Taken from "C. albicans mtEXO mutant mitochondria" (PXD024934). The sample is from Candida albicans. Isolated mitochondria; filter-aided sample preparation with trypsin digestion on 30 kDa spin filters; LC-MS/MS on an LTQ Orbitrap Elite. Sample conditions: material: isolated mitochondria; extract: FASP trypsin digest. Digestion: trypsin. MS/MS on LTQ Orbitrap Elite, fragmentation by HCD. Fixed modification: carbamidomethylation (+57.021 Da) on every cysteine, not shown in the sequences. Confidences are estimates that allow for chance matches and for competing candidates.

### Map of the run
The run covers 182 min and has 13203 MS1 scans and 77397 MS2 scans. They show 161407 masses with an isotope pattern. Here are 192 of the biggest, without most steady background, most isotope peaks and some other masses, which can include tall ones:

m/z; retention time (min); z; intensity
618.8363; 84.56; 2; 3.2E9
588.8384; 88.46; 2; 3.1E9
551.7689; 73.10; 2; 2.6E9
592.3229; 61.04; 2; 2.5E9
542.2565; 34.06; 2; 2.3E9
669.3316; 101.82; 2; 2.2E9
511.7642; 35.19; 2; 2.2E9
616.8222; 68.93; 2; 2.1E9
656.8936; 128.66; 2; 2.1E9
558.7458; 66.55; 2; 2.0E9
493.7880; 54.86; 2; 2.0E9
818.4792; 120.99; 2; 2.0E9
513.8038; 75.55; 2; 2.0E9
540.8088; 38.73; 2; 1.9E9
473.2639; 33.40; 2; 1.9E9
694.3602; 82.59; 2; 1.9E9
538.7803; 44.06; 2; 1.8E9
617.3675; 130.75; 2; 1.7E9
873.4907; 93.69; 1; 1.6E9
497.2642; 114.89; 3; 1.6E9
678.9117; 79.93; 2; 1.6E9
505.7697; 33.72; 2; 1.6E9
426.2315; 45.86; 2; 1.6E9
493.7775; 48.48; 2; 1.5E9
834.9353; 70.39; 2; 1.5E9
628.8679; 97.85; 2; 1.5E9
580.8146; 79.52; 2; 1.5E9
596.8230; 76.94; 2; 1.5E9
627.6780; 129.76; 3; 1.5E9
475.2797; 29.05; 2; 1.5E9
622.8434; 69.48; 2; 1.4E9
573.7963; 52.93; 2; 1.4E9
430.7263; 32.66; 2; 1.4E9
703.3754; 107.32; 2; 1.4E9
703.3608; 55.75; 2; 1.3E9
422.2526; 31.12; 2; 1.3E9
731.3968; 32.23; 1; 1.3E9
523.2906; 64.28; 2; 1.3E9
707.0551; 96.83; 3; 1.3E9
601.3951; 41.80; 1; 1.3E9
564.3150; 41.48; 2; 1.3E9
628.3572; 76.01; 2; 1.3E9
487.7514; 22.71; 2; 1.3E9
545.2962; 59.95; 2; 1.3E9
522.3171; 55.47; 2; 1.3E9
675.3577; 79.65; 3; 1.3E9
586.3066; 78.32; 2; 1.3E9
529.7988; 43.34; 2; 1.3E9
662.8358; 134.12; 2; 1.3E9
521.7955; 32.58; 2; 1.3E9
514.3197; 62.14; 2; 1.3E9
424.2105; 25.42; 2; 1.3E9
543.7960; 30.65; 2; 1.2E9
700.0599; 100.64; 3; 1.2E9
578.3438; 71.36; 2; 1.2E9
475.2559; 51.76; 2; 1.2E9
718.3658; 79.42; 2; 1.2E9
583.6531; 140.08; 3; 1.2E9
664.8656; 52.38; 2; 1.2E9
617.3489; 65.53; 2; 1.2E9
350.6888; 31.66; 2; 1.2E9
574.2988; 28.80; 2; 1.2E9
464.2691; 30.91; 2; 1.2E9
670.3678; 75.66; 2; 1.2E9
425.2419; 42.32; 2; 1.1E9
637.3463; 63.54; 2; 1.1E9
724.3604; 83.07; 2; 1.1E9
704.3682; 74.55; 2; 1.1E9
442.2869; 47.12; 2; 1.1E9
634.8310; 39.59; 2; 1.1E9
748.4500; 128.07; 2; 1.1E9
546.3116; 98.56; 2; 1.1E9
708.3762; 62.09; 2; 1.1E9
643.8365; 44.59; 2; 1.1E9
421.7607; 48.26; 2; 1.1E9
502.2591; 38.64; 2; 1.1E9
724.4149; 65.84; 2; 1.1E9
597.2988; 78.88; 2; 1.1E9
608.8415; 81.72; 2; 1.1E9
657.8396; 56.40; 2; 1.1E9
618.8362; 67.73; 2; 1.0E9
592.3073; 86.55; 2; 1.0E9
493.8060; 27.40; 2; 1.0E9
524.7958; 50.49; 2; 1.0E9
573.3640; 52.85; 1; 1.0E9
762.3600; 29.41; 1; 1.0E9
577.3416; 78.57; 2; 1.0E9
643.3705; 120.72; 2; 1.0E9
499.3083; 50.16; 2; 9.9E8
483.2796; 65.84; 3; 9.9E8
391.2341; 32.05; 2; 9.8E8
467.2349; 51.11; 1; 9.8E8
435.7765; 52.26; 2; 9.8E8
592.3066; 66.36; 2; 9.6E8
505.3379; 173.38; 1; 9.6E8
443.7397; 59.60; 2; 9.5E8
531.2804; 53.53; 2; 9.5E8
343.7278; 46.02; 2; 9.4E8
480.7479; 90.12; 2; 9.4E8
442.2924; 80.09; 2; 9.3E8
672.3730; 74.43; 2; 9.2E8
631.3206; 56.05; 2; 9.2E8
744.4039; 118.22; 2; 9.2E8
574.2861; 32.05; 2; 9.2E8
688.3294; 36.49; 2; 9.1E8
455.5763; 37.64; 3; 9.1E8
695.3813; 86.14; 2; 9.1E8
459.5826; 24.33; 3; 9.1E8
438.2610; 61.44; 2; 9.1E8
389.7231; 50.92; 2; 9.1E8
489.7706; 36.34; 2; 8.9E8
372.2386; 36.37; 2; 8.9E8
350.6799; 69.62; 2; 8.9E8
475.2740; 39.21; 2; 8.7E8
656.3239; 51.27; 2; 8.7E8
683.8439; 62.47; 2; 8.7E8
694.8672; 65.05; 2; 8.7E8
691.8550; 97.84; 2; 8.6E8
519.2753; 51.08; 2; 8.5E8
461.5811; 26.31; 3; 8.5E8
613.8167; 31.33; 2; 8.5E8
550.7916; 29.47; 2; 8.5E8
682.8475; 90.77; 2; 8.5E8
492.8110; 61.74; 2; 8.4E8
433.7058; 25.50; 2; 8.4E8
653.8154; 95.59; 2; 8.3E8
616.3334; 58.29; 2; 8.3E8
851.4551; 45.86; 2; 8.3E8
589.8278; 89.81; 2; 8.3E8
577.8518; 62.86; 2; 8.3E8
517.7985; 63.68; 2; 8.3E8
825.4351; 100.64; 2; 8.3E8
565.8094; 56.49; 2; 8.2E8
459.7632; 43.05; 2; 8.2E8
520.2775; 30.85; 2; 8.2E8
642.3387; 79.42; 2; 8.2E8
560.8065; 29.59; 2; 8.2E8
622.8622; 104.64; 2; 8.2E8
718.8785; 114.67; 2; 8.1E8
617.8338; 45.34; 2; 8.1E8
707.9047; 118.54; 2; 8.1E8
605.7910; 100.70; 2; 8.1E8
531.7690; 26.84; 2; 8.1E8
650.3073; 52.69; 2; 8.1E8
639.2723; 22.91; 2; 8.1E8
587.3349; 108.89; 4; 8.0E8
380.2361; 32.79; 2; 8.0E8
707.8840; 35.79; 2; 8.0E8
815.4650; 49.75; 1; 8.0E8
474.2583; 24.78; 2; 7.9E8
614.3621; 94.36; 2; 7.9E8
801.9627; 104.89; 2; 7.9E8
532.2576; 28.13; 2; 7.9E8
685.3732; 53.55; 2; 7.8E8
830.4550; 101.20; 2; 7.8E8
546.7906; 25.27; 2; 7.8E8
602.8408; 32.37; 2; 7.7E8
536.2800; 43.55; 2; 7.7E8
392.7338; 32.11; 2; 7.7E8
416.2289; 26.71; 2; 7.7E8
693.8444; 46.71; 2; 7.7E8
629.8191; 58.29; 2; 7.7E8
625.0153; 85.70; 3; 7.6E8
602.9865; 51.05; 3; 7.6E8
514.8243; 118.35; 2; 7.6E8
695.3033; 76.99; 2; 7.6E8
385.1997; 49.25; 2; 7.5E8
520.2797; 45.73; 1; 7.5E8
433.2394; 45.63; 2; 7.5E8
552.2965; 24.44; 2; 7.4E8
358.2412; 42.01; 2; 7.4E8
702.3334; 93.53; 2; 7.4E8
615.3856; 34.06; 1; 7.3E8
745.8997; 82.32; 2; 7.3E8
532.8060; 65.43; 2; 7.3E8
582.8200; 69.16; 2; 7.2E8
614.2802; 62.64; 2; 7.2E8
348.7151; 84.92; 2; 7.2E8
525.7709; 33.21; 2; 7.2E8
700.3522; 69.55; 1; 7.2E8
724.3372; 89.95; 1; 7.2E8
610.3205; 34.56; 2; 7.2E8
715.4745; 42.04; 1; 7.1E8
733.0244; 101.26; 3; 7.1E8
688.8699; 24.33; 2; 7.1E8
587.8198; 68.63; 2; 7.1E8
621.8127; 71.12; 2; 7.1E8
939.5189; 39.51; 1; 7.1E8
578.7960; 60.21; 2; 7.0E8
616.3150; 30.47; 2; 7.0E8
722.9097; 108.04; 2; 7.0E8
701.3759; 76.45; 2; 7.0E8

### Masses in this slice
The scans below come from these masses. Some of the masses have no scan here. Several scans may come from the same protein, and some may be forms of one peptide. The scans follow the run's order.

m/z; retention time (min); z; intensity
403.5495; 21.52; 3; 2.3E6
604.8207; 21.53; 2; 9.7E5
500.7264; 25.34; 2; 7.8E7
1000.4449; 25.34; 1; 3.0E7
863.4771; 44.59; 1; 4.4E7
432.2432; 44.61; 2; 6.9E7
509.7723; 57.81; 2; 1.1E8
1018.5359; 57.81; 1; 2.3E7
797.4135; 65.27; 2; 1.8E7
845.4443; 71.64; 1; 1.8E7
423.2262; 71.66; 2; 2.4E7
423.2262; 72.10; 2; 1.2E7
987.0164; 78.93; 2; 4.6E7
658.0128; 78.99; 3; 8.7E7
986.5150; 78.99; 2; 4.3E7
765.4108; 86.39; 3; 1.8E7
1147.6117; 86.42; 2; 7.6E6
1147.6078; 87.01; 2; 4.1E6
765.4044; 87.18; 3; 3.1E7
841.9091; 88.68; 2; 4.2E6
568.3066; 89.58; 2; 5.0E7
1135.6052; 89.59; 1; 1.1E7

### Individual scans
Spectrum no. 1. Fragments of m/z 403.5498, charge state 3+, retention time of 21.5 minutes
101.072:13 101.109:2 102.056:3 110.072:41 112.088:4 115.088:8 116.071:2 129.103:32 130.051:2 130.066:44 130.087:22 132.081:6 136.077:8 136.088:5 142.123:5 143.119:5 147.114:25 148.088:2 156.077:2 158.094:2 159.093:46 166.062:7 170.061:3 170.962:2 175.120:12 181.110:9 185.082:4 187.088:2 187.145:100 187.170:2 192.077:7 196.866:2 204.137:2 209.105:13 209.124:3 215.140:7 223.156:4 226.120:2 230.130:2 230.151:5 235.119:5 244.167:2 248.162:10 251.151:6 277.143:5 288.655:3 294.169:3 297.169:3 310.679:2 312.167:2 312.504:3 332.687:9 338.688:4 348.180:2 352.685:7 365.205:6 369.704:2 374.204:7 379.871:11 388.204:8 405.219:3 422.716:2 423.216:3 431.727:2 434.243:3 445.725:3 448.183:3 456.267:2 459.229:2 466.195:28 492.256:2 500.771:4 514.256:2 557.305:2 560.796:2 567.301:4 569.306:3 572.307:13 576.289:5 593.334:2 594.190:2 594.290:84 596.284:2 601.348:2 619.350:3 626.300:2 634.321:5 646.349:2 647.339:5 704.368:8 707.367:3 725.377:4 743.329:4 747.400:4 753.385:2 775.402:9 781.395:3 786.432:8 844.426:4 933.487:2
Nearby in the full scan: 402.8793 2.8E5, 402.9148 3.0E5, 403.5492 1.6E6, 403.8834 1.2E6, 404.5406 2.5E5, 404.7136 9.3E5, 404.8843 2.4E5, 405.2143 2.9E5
Proposed peptide: AHRPNAQWTK (0.99)
Matched peaks:
101.072 imm Q
101.109 imm K
110.072 imm H
112.088 imm R-NH3
116.071 y2-NH3++
129.103 y1-H2O
130.087 y1-NH3
147.114 y1
159.093 imm W
181.110 a2
209.105 b2
230.151 y2-H2O
248.162 y2
288.655 b5++
348.180 b3-NH3
365.205 b3
379.871 y9+++
388.204 b7++
422.716 y7++
434.243 y3
492.256 y8-NH3++
500.771 y8++
560.796 y9-NH3++
569.306 y9++
619.350 a6
647.339 b6
747.400 a7
775.402 b7
844.426 y7

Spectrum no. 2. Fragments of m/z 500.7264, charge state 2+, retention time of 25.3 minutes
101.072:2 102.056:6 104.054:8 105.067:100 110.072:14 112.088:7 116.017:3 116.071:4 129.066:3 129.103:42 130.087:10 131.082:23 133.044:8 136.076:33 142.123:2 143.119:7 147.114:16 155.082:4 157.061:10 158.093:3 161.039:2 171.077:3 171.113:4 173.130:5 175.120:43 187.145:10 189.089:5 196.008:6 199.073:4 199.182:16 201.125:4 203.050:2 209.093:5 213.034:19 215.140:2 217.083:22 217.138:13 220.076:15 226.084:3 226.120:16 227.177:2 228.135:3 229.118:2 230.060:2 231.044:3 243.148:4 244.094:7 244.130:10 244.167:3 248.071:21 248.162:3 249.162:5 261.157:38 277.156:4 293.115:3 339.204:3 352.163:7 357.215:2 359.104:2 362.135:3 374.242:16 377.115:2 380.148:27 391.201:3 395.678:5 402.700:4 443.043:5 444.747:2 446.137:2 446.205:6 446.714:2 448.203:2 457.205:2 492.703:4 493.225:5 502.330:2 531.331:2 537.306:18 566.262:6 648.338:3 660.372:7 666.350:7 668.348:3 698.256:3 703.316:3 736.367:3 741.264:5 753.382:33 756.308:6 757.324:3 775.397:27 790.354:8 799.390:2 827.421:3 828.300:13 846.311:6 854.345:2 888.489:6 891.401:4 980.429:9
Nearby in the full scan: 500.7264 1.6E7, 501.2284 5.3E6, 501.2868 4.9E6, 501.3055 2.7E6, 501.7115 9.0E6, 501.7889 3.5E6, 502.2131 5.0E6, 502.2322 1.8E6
Proposed peptide: SCSEYLNK (0.99)
Matched peaks:
102.056 imm E
129.103 y1-H2O
130.087 y1-NH3
133.044 imm C(cam)
136.076 imm Y
147.114 y1
220.076 a2
230.060 b2-H2O
243.148 y2-H2O
244.130 y2-NH3
248.071 b2
261.157 y2
357.215 y3-NH3
359.104 int CSE-H2O
362.135 int SEY-H2O
374.242 y3
377.115 int CSE
380.148 int SEY
391.201 int YLN
446.137 b4-H2O
448.203 y7-H2O++
537.306 y4
648.338 y5-H2O
666.350 y5
753.382 y6
854.345 b7

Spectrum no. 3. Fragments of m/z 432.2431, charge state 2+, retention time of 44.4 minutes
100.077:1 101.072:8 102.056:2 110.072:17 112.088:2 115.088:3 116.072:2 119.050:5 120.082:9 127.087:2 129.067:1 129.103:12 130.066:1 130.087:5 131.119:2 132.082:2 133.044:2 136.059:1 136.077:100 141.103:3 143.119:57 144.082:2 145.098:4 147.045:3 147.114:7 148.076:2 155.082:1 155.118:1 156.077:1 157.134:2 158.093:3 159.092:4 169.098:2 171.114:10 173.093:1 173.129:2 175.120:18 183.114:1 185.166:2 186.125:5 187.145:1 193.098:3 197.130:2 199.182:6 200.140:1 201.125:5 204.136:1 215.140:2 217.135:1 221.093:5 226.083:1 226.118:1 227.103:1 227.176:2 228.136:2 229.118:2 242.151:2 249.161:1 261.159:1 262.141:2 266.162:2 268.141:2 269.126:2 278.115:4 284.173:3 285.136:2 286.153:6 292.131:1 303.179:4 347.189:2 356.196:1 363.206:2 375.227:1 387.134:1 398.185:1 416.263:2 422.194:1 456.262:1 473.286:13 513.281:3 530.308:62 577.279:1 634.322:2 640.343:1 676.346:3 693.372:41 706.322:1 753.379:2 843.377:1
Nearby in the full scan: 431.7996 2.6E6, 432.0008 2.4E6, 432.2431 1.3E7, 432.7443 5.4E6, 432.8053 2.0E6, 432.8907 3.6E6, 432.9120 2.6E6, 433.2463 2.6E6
Proposed peptide: GLYGGLQR (0.99)
Matched peaks:
101.072 imm Q
112.088 imm R-NH3
136.077 imm Y
143.119 a2
158.093 y1-NH3
171.114 b2
175.120 y1
193.098 int YG-CO
221.093 int YG
228.136 int GGL
242.151 int LQ
278.115 int YGG
286.153 y2-NH3
303.179 y2
347.189 y6++
356.196 int GGLQ
416.263 y3
456.262 y4-NH3
473.286 y4
513.281 y5-NH3
530.308 y5
676.346 y6-NH3
693.372 y6

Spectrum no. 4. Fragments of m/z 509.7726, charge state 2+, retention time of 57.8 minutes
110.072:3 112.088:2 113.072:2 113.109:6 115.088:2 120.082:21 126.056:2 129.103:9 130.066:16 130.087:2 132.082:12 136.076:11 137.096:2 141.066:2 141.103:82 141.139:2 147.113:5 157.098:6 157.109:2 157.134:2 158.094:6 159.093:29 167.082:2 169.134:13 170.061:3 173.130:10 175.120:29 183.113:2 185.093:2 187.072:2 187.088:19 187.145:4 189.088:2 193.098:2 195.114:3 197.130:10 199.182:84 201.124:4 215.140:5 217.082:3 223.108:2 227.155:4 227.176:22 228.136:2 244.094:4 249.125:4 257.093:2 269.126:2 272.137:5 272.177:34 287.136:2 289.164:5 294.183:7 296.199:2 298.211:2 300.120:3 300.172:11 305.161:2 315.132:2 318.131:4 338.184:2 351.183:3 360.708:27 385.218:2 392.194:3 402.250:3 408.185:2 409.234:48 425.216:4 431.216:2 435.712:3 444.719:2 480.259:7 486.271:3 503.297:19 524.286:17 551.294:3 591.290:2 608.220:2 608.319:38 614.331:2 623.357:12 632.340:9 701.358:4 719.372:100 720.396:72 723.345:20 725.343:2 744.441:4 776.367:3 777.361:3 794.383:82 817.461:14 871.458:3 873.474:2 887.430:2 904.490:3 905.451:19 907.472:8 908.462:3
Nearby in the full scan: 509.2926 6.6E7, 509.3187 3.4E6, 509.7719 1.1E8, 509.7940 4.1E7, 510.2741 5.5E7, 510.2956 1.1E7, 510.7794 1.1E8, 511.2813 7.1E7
Proposed peptide: LWSETLNR (0.99)
Matched peaks:
112.088 imm R-NH3
157.109 y1-H2O
158.094 y1-NH3
159.093 imm W
175.120 y1
272.137 y2-NH3
272.177 a2
289.164 y2
300.120 int SET-H2O
300.172 b2
318.131 int SET
351.183 y6-H2O++
385.218 y3-NH3
402.250 y3
431.216 int SETL
444.719 y7-NH3++
486.271 y4-NH3
503.297 y4
614.331 y5-H2O
632.340 y5
701.358 y6-H2O
719.372 y6
905.451 y7

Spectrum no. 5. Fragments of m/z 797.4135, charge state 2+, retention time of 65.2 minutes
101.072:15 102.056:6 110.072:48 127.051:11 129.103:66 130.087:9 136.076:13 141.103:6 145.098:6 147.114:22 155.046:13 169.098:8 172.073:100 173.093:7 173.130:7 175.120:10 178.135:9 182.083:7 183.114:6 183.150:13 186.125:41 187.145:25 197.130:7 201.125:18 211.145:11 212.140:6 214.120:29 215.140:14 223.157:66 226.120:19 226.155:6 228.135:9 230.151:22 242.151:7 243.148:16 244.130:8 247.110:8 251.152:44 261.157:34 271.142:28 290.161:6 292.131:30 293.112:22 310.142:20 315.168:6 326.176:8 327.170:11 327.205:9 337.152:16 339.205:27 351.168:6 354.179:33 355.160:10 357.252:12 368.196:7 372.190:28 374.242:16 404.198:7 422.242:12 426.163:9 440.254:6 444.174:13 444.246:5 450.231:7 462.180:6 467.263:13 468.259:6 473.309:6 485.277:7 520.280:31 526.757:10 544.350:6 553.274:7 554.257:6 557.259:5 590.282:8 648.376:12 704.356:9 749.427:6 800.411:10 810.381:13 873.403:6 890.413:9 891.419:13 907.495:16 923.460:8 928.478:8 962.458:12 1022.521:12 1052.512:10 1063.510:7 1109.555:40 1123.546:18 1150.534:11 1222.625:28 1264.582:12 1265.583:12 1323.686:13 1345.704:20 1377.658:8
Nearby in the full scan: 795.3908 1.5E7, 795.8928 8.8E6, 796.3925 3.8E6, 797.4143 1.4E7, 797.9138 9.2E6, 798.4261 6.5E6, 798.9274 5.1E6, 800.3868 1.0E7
Proposed peptide: GNVTLSDGTTKPIQY (0.99)
Matched peaks:
101.072 imm Q
136.076 imm Y
155.046 b2-NH3
172.073 b2
182.083 y1
243.148 a3
271.142 b3
292.131 y2-H2O
293.112 y2-NH3
310.142 y2
315.168 int NVT
327.205 int TKP
339.205 int PIQ
354.179 b4-H2O
355.160 b4-NH3
372.190 b4
467.263 b5-H2O
485.277 b5
520.280 y4
648.376 y5
749.427 y6
907.495 y8
1022.521 y9
1109.555 y10
1323.686 y12

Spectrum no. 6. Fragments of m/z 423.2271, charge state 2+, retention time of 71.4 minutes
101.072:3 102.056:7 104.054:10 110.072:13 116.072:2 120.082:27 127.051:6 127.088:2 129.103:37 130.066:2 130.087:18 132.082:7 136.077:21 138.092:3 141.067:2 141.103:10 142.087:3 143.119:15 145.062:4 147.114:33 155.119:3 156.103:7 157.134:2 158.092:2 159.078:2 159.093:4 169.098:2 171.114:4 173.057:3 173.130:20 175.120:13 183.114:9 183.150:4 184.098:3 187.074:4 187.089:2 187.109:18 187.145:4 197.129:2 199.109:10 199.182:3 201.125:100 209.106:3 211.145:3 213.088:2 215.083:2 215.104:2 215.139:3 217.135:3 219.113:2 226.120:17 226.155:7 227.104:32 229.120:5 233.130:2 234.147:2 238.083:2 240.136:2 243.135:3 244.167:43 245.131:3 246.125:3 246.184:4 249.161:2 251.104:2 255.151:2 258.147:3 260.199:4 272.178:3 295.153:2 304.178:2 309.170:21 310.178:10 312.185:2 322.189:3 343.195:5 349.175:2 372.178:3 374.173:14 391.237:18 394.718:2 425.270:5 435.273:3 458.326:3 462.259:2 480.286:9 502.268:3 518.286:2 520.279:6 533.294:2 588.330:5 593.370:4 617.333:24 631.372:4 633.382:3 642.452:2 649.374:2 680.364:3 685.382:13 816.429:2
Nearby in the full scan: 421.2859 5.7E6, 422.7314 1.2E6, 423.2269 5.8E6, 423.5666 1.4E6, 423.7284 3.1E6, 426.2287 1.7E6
Proposed peptide: DLPEFPK (0.98)
Matched peaks:
102.056 imm E
120.082 imm F
129.103 y1-H2O
130.087 y1-NH3
147.114 y1
201.125 a2
226.155 y2-H2O
229.120 b2
244.167 y2
309.170 y5++
374.173 int PEF
391.237 y3
502.268 y4-H2O
520.279 y4
617.333 y5

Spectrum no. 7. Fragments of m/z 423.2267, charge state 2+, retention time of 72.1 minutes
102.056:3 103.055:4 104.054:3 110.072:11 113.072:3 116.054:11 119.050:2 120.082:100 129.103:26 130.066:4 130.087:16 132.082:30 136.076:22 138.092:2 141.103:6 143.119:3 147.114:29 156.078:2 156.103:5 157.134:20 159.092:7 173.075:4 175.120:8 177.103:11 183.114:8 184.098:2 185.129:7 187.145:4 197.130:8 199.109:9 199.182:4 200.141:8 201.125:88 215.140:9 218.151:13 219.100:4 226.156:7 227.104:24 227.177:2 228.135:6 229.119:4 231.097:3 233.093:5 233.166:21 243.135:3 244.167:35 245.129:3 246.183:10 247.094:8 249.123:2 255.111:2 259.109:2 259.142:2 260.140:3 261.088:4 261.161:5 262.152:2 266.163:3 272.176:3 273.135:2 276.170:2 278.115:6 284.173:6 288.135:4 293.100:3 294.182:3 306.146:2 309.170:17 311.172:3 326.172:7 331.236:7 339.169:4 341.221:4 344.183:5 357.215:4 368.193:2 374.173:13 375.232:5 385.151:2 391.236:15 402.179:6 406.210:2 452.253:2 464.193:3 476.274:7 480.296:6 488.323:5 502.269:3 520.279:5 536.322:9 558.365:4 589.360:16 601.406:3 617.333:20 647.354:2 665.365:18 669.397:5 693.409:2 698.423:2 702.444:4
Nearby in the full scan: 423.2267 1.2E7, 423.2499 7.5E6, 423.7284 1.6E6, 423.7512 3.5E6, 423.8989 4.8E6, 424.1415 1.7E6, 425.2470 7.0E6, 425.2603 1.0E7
Same precursor as scan 6. Shared peaks include scan 6's b2, y1, y2, y3, y4, y5 and y5++.
Proposed peptide: DLPEFPK (0.98)
Matched peaks:
102.056 imm E
120.082 imm F
129.103 y1-H2O
130.087 y1-NH3
147.114 y1
201.125 a2
226.156 y2-H2O
229.119 b2
244.167 y2
309.170 y5++
326.172 b3
374.173 int PEF
391.236 y3
502.269 y4-H2O
520.279 y4
617.333 y5

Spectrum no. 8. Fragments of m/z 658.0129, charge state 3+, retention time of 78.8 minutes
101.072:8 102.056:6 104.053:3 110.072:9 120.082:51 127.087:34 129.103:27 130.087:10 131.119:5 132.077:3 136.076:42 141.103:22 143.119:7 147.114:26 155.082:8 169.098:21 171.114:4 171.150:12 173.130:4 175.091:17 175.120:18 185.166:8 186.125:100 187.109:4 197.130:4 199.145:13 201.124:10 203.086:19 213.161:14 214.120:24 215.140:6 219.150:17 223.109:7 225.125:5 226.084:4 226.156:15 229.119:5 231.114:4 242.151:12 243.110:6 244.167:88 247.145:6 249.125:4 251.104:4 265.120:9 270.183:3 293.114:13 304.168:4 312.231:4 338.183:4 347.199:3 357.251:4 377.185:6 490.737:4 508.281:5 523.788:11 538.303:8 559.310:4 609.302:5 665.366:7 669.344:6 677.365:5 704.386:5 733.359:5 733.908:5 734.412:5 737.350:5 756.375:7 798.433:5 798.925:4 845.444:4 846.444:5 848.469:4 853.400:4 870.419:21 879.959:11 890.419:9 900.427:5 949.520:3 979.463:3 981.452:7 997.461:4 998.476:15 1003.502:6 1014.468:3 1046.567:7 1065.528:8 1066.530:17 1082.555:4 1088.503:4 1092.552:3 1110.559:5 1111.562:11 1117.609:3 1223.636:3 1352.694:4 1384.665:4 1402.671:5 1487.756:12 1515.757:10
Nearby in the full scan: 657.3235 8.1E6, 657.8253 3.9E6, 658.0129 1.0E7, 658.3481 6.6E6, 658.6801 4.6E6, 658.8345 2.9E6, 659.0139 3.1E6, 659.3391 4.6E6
Proposed peptide: NVYEIGQERPDNISIPK (0.90)
Matched peaks:
101.072 imm Q
102.056 imm E
129.103 y1-H2O
130.087 y1-NH3
136.076 imm Y
147.114 y1
186.125 a2
214.120 b2
226.156 y2-H2O
244.167 y2
270.183 y5-H2O++
357.251 y3
377.185 b3
677.365 y12++
733.908 y13++
734.412 y13++ isotope
798.433 y14++
879.959 y15++
Probable second peptide in the scan: AMLQNSMSLYR, charge 2, m/z 657.33; its peaks: y1 175.120, b2 203.086, y2 338.183, y4 538.303, y5 669.344, y6 756.375, y7 870.419, y8 998.476, y9 1111.562

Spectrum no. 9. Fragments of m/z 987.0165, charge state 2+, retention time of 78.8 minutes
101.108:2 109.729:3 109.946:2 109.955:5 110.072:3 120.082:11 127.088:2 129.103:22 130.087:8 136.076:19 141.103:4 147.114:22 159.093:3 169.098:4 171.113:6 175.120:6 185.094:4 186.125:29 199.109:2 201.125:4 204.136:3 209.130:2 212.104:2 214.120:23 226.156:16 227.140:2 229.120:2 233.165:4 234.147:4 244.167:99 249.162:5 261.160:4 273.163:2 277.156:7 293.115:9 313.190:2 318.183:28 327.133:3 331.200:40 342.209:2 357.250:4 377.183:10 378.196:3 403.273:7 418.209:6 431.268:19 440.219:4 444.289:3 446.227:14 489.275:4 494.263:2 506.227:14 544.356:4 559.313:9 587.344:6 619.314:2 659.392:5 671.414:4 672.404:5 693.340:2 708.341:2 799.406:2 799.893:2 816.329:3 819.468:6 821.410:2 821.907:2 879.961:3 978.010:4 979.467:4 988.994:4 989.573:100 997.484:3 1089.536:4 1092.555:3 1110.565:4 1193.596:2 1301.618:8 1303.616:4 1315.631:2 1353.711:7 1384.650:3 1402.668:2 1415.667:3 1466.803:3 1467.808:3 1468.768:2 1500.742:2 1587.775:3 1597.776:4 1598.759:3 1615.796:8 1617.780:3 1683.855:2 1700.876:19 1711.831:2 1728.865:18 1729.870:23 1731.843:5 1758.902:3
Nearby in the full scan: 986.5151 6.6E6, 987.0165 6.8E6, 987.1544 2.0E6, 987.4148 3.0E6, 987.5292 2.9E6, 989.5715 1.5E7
Proposed peptide: NVYEIGQERPDNISIPK selected as M+1 (0.99)
Matched peaks:
101.108 imm K
129.103 y1-H2O
130.087 y1-NH3
136.076 imm Y
147.114 y1
186.125 a2
214.120 b2
226.156 y2-H2O
227.140 y2-NH3
244.167 y2
327.133 int PDN
357.250 y3
377.183 b3
440.219 int PDNI
444.289 y4
506.227 b4
619.314 b5
671.414 y6
708.341 b12++
799.893 b14-NH3++
879.961 y15++
978.010 precursor-NH3++
1089.536 b9
1301.618 b11
1353.711 y12
1415.667 b12
1466.803 y13
1467.808 y13 isotope
1597.776 b14-H2O
1598.759 b14-NH3
1615.796 b14
1700.876 a15
1711.831 b15-NH3
1728.865 b15
1729.870 b15 isotope
1758.902 y15

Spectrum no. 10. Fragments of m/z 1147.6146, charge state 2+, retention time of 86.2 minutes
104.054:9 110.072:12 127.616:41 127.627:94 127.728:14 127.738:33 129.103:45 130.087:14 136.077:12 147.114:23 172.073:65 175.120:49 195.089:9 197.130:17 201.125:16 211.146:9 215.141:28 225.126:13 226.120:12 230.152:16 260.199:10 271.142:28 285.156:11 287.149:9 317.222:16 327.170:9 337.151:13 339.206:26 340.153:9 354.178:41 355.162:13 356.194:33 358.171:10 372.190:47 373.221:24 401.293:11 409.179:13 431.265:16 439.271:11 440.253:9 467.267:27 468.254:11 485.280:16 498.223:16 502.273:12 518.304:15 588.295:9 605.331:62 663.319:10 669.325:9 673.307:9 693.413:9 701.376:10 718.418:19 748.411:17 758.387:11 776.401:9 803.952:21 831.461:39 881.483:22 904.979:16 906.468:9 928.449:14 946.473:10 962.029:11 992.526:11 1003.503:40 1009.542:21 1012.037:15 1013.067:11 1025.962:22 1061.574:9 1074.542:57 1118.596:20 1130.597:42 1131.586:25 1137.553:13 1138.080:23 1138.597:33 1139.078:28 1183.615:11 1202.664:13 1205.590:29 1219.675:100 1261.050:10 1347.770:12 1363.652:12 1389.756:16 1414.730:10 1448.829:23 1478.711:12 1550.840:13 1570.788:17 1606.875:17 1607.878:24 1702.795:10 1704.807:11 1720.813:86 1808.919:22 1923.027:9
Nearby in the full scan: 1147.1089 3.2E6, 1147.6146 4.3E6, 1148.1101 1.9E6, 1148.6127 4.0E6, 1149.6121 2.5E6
Proposed peptide: GNVTLSDGTTKPIQYISSNGLK selected as M+1 (0.99)
Matched peaks:
129.103 y1-H2O
130.087 y1-NH3
136.077 imm Y
147.114 y1
172.073 b2
197.130 int TL-H2O
201.125 int VT
211.146 int PI
215.141 int TL
230.152 int TK
260.199 y2
271.142 b3
285.156 int NGL
317.222 y3
339.206 int PIQ
354.178 b4-H2O
355.162 b4-NH3
372.190 b4
431.265 y4
467.267 b5-H2O
468.254 b5-NH3
485.280 b5
502.273 int PIQY
518.304 y5
588.295 y6-NH3
605.331 y6
669.325 b7-H2O
701.376 y7-NH3
718.418 y7
803.952 y15++
881.483 y8
904.979 y17++
928.449 b10-H2O
946.473 b10
992.526 y9-NH3
1009.542 y9
1012.037 y19++
1061.574 y20++
1074.542 b11
1118.596 y21++
1138.597 precursor-NH3++
1202.664 y11-NH3
1219.675 y11
1347.770 y12
1448.829 y13
1606.875 y15
1607.878 y15 isotope
1808.919 y17

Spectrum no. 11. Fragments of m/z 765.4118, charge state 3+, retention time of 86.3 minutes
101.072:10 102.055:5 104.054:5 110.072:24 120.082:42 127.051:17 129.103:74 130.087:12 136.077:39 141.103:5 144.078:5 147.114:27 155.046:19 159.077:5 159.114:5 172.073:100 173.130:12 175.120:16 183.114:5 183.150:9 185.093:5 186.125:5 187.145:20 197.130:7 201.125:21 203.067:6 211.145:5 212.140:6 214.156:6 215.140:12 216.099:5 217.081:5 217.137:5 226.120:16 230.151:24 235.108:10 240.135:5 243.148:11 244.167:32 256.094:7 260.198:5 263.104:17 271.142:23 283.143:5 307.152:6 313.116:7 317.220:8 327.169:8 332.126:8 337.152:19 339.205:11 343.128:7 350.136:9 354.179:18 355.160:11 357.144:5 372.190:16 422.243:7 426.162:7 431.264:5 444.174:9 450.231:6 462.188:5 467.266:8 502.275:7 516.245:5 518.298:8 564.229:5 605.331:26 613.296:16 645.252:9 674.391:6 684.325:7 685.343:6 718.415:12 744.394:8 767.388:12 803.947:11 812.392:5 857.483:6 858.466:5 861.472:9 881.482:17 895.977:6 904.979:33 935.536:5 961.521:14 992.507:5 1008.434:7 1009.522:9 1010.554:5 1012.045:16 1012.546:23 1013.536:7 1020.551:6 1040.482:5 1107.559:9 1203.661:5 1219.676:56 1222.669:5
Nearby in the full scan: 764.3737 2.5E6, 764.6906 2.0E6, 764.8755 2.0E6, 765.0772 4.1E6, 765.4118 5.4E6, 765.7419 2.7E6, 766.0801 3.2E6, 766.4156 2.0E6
Proposed peptide: GNVTLSDGTTKPIQYISSNGLK selected as M+1 (0.99)
Matched peaks:
101.072 imm Q
129.103 y1-H2O
130.087 y1-NH3
136.077 imm Y
144.078 a2
147.114 y1
155.046 b2-NH3
159.077 int GT
159.114 y3++
172.073 b2
173.130 int VT-CO
183.114 int VT-H2O
183.150 int PI-CO
187.145 int TL-CO
197.130 int TL-H2O
201.125 int VT
203.067 int SD
211.145 int PI
212.140 int TK-H2O
215.140 int TL
230.151 int TK
243.148 a3
260.198 y2
271.142 b3
317.220 y3
339.205 int PIQ
354.179 b4-H2O
355.160 b4-NH3
372.190 b4
431.264 y4
467.266 b5-H2O
518.298 y5
605.331 y6
674.391 y12++
718.415 y7
803.947 y15++
881.482 y8
895.977 y17-H2O++
904.979 y17++
961.521 y18++
992.507 y9-NH3
1012.045 y19++
1012.546 y19++ isotope
1219.676 y11

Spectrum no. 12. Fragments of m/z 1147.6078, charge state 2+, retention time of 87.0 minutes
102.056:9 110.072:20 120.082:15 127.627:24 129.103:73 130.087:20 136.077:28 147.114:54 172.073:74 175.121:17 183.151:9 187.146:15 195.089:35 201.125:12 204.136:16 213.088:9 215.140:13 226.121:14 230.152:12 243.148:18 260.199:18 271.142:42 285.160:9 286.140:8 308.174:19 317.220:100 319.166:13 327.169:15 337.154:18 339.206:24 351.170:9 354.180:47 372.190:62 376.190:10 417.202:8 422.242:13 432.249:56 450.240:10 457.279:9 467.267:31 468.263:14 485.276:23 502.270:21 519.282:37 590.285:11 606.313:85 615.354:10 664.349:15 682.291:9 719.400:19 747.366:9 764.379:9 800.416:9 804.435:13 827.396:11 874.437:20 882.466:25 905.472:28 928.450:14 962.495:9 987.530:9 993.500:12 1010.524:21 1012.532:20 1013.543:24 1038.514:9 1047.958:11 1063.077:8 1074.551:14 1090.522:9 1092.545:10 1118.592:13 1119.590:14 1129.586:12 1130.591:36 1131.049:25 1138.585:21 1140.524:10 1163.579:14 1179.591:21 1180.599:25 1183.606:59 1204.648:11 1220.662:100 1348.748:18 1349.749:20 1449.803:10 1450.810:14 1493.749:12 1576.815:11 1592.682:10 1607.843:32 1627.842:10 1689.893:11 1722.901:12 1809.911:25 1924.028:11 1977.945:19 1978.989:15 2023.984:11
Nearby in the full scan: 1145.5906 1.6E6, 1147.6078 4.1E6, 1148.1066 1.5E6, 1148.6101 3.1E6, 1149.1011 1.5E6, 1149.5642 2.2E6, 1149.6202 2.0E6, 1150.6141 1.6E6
Against scan 5, the neutral mass is about 700.39 Da heavier. Shared peaks include that scan's b2, b3, b4 and b5. Shifted by that mass: scan 5's y1 to 882.466 (y8 here), y2 to 1010.524 (y9 here), y4 to 1220.662 (y11 here), y5 to 1348.748 (y12 here), y6 to 1449.803 (y13 here).
Proposed peptide: GNVTLSDGTTKPIQYISSN[Deamidated]GLK (0.99)
Matched peaks:
129.103 y1-H2O
130.087 y1-NH3
136.077 imm Y
147.114 y1
172.073 b2
187.146 int TL-CO
201.125 int VT
215.140 int TL
230.152 int TK
243.148 a3
260.199 y2
271.142 b3
286.140 int N[Deamidated]GL
317.220 y3
339.206 int PIQ
354.180 b4-H2O
372.190 b4
417.202 int TLSD
432.249 y4
457.279 a5
467.267 b5-H2O
485.276 b5
502.270 int PIQY
519.282 y5
606.313 y6
615.354 int PIQYI
719.400 y7
804.435 y15++
827.396 b9-H2O
882.466 y8
905.472 y17++
928.450 b10-H2O
993.500 y9-NH3
1010.524 y9
1012.532 y19++
1074.551 b11
1220.662 y11
1348.748 y12
1349.749 y12 isotope
1449.803 y13
1450.810 y13 isotope
1722.901 y16

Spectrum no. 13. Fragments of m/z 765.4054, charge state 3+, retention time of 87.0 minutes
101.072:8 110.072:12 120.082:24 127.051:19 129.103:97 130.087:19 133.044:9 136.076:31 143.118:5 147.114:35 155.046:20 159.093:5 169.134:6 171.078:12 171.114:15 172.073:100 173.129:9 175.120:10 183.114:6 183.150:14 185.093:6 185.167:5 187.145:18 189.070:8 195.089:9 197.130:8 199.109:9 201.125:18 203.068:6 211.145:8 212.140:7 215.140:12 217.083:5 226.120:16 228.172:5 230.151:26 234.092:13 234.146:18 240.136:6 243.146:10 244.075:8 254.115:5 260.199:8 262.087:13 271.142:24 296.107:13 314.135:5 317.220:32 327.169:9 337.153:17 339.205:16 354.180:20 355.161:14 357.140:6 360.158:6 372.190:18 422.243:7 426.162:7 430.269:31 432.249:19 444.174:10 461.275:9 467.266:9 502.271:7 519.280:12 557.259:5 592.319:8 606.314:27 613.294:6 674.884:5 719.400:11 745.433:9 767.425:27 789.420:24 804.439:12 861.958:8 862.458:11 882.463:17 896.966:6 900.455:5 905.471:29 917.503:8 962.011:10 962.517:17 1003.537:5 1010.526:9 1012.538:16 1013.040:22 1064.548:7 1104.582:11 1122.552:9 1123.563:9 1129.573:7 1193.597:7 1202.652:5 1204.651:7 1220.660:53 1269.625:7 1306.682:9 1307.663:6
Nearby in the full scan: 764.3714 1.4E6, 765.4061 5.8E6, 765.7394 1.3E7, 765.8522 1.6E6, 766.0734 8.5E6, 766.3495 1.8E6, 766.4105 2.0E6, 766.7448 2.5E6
The same neutral mass as scan 12, in a different charge state and at about the same time. The peaks in common include scan 12's y6, y7, y8, y9, y11, y15++, y17++ and y19++.
Proposed peptide: GNVTLSDGTTKPIQYISSN[Deamidated]GLK (0.99)
Matched peaks:
101.072 imm Q
129.103 y1-H2O
130.087 y1-NH3
136.076 imm Y
143.118 int GL-CO
147.114 y1
155.046 b2-NH3
171.114 int GL
172.073 b2
173.129 int VT-CO
183.114 int VT-H2O
183.150 int PI-CO
187.145 int TL-CO
197.130 int TL-H2O
201.125 int VT
203.068 int SD
211.145 int PI
212.140 int TK-H2O
215.140 int TL
230.151 int TK
243.146 a3
254.115 b3-NH3
260.199 y2
271.142 b3
317.220 y3
339.205 int PIQ
354.180 b4-H2O
355.161 b4-NH3
372.190 b4
432.249 y4
467.266 b5-H2O
502.271 int PIQY
519.280 y5
606.314 y6
674.884 y12++
719.400 y7
804.439 y15++
861.958 y16++
862.458 y16++ isotope
882.463 y8
905.471 y17++
962.011 y18++
962.517 y18++ isotope
1003.537 y19-H2O++
1010.526 y9
1012.538 y19++
1013.040 y19++ isotope
1202.652 y11-H2O
1220.660 y11

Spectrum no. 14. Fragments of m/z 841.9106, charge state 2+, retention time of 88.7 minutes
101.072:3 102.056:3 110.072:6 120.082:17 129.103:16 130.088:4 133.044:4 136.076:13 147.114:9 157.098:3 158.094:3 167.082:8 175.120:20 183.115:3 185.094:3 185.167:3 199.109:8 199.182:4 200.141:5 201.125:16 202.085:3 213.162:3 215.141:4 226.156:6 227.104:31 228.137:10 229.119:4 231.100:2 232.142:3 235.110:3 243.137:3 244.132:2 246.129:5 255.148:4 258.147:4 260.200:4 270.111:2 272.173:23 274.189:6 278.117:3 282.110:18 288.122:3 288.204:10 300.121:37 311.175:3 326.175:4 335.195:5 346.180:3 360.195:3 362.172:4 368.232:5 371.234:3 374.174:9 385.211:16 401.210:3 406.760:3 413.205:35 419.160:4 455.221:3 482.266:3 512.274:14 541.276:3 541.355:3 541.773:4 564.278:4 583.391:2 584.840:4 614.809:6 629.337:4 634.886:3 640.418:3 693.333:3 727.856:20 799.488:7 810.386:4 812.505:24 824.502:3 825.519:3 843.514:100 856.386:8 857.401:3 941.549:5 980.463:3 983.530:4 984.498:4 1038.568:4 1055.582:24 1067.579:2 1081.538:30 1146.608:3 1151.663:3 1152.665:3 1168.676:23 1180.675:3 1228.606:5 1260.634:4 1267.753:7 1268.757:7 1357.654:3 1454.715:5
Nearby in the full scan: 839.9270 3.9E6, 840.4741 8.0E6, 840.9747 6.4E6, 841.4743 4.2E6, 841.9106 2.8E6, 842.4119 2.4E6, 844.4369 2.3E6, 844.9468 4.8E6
Against scan 6, this peptide measures about 837.37 Da heavier. Recurring here: scan 6's b2. Shifted by that mass: scan 6's y1 to 984.498 (y7 here), y2 to 1081.538 (y8 here), y3 to 1228.606 (y9 here), y4 to 1357.654 (y10 here), y5 to 1454.715 (y11 here).
Proposed peptide: DLPEFPKYEYEPR (0.99)
Matched peaks:
102.056 imm E
120.082 imm F
136.076 imm Y
158.094 y1-NH3
175.120 y1
201.125 a2
229.119 b2
255.148 y2-NH3
272.173 y2
326.175 b3
374.174 int PEF
401.210 y3
455.221 b4
541.276 y8++
541.773 y8++ isotope
564.278 y4
614.809 y9++
693.333 y5
727.856 y11++
856.386 y6
984.498 y7
1081.538 y8
1228.606 y9
1357.654 y10
1454.715 y11

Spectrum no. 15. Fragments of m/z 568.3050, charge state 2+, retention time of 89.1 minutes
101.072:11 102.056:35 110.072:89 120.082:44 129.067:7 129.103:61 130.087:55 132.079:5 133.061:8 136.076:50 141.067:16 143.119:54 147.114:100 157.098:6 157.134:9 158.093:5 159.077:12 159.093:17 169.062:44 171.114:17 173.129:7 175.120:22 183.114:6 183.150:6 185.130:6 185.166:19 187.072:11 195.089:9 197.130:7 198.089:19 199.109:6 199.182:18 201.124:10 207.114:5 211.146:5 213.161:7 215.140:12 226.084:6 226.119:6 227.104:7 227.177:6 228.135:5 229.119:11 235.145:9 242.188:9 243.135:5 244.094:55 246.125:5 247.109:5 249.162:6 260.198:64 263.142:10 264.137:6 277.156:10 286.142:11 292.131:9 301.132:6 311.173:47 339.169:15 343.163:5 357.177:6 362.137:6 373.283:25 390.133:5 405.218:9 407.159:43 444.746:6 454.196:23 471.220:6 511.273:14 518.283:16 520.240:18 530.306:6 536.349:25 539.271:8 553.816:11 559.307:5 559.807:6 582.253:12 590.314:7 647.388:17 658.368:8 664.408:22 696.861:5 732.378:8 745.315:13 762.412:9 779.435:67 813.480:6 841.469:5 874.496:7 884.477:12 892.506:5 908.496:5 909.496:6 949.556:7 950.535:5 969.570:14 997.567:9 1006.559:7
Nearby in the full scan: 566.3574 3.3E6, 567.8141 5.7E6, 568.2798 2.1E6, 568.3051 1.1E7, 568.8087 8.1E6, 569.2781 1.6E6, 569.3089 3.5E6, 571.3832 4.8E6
Proposed peptide: EGGLDQYLLK (0.99)
Matched peaks:
101.072 imm Q
102.056 a1
129.103 y1-H2O
130.087 y1-NH3
136.076 imm Y
143.119 int GL-CO
147.114 y1
159.077 a2
169.062 b2-H2O
171.114 int GL
187.072 b2
199.182 int LL-CO
201.124 int LD-CO
226.084 b3-H2O
227.177 int LL
228.135 int GGL
229.119 int LD
242.188 y2-H2O
244.094 b3
249.162 int YL-CO
260.198 y2
264.137 int QY-CO
277.156 int YL
286.142 int GLD
292.131 int QY
339.169 b4-H2O
343.163 int GGLD
357.177 b4
373.283 y3
405.218 int QYL
407.159 int DQY
454.196 b5-H2O
520.240 int LDQY
536.349 y4
559.307 precursor-H2O++
559.807 precursor-H2O++ isotope
582.253 b6-H2O
664.408 y5
745.315 b7-H2O
762.412 y6-NH3
779.435 y6
1006.559 y9

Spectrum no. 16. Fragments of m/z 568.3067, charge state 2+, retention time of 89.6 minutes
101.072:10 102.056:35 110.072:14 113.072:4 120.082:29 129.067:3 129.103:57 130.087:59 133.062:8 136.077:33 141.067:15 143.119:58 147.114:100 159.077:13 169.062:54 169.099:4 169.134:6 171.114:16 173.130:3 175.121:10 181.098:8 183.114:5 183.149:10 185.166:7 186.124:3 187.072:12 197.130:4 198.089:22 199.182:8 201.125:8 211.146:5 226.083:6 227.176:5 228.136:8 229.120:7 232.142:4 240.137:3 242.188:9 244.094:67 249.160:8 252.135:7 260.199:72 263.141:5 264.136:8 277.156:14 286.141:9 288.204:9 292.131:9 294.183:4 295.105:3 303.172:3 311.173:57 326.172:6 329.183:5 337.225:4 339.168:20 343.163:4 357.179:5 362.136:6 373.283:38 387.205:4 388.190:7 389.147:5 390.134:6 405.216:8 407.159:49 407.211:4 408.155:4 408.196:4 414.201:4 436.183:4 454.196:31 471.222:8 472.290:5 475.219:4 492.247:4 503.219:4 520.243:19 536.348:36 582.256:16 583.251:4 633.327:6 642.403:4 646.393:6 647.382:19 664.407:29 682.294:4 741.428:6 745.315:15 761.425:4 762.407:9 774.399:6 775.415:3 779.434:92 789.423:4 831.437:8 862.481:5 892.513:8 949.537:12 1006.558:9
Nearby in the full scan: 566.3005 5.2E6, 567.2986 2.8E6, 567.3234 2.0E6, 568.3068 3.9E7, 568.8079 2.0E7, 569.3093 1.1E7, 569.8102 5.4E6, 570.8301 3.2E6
Same precursor as scan 15. The peaks in common include scan 15's b4, y1, y2, y3, y4, y5, y6 and y9.
Proposed peptide: EGGLDQYLLK (0.99)
Matched peaks:
101.072 imm Q
102.056 a1
129.103 y1-H2O
130.087 y1-NH3
136.077 imm Y
143.119 int GL-CO
147.114 y1
159.077 a2
169.062 b2-H2O
171.114 int GL
187.072 b2
199.182 int LL-CO
201.125 int LD-CO
226.083 b3-H2O
227.176 int LL
228.136 int GGL
229.120 int LD
242.188 y2-H2O
244.094 b3
249.160 int YL-CO
260.199 y2
264.136 int QY-CO
277.156 int YL
286.141 int GLD
292.131 int QY
329.183 a4
339.168 b4-H2O
343.163 int GGLD
357.179 b4
373.283 y3
405.216 int QYL
407.159 int DQY
414.201 int GLDQ
454.196 b5-H2O
520.243 int LDQY
536.348 y4
582.256 b6-H2O
647.382 y5-NH3
664.407 y5
745.315 b7-H2O
761.425 y6-H2O
762.407 y6-NH3
779.434 y6
892.513 y7
949.537 y8
1006.558 y9

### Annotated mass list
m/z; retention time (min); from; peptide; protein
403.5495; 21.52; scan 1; AHRPNAQWTK; Large ribosomal subunit protein bL28m (Q5AHG8)
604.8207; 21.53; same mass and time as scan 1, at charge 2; AHRPNAQWTK; Large ribosomal subunit protein bL28m (Q5AHG8)
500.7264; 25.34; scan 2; SCSEYLNK; Large ribosomal subunit protein bL28m (Q5AHG8)
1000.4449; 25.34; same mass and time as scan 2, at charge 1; SCSEYLNK; Large ribosomal subunit protein bL28m (Q5AHG8)
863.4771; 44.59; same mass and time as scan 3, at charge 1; GLYGGLQR; Large ribosomal subunit protein bL28m (Q5AHG8)
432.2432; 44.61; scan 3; GLYGGLQR; Large ribosomal subunit protein bL28m (Q5AHG8)
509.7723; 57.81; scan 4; LWSETLNR; Large ribosomal subunit protein bL28m (Q5AHG8)
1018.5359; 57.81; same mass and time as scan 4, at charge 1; LWSETLNR; Large ribosomal subunit protein bL28m (Q5AHG8)
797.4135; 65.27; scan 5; GNVTLSDGTTKPIQY; Large ribosomal subunit protein bL28m (Q5AHG8)
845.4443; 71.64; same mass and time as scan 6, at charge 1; DLPEFPK; Large ribosomal subunit protein bL28m (Q5AHG8)
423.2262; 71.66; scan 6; DLPEFPK; Large ribosomal subunit protein bL28m (Q5AHG8)
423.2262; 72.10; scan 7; DLPEFPK; Large ribosomal subunit protein bL28m (Q5AHG8)
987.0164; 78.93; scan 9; NVYEIGQERPDNISIPK selected as M+1; Large ribosomal subunit protein bL28m (Q5AHG8)
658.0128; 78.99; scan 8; NVYEIGQERPDNISIPK; Large ribosomal subunit protein bL28m (Q5AHG8)
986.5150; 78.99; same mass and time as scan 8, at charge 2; NVYEIGQERPDNISIPK; Large ribosomal subunit protein bL28m (Q5AHG8)
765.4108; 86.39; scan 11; GNVTLSDGTTKPIQYISSNGLK selected as M+1; Large ribosomal subunit protein bL28m (Q5AHG8)
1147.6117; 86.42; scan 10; GNVTLSDGTTKPIQYISSNGLK selected as M+1; Large ribosomal subunit protein bL28m (Q5AHG8)
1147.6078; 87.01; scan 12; GNVTLSDGTTKPIQYISSN[Deamidated]GLK; Large ribosomal subunit protein bL28m (Q5AHG8)
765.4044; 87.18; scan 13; GNVTLSDGTTKPIQYISSN[Deamidated]GLK; Large ribosomal subunit protein bL28m (Q5AHG8)
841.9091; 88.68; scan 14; DLPEFPKYEYEPR; Large ribosomal subunit protein bL28m (Q5AHG8)
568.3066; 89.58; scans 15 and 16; EGGLDQYLLK; Large ribosomal subunit protein bL28m (Q5AHG8)
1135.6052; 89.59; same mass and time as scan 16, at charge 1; EGGLDQYLLK; Large ribosomal subunit protein bL28m (Q5AHG8)

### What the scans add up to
- Scans 1, 2, 3, 4, 5, 6, 7, 8, 9, 10, 11, 12, 13, 14, 15 and 16: 10 peptides of Large ribosomal subunit protein bL28m (CAALFM_C203950WA, Q5AHG8). These scans cover residues 53-82, 90-97, 102-109, 113-130, 147-156 and 186-207 of its 265 residues.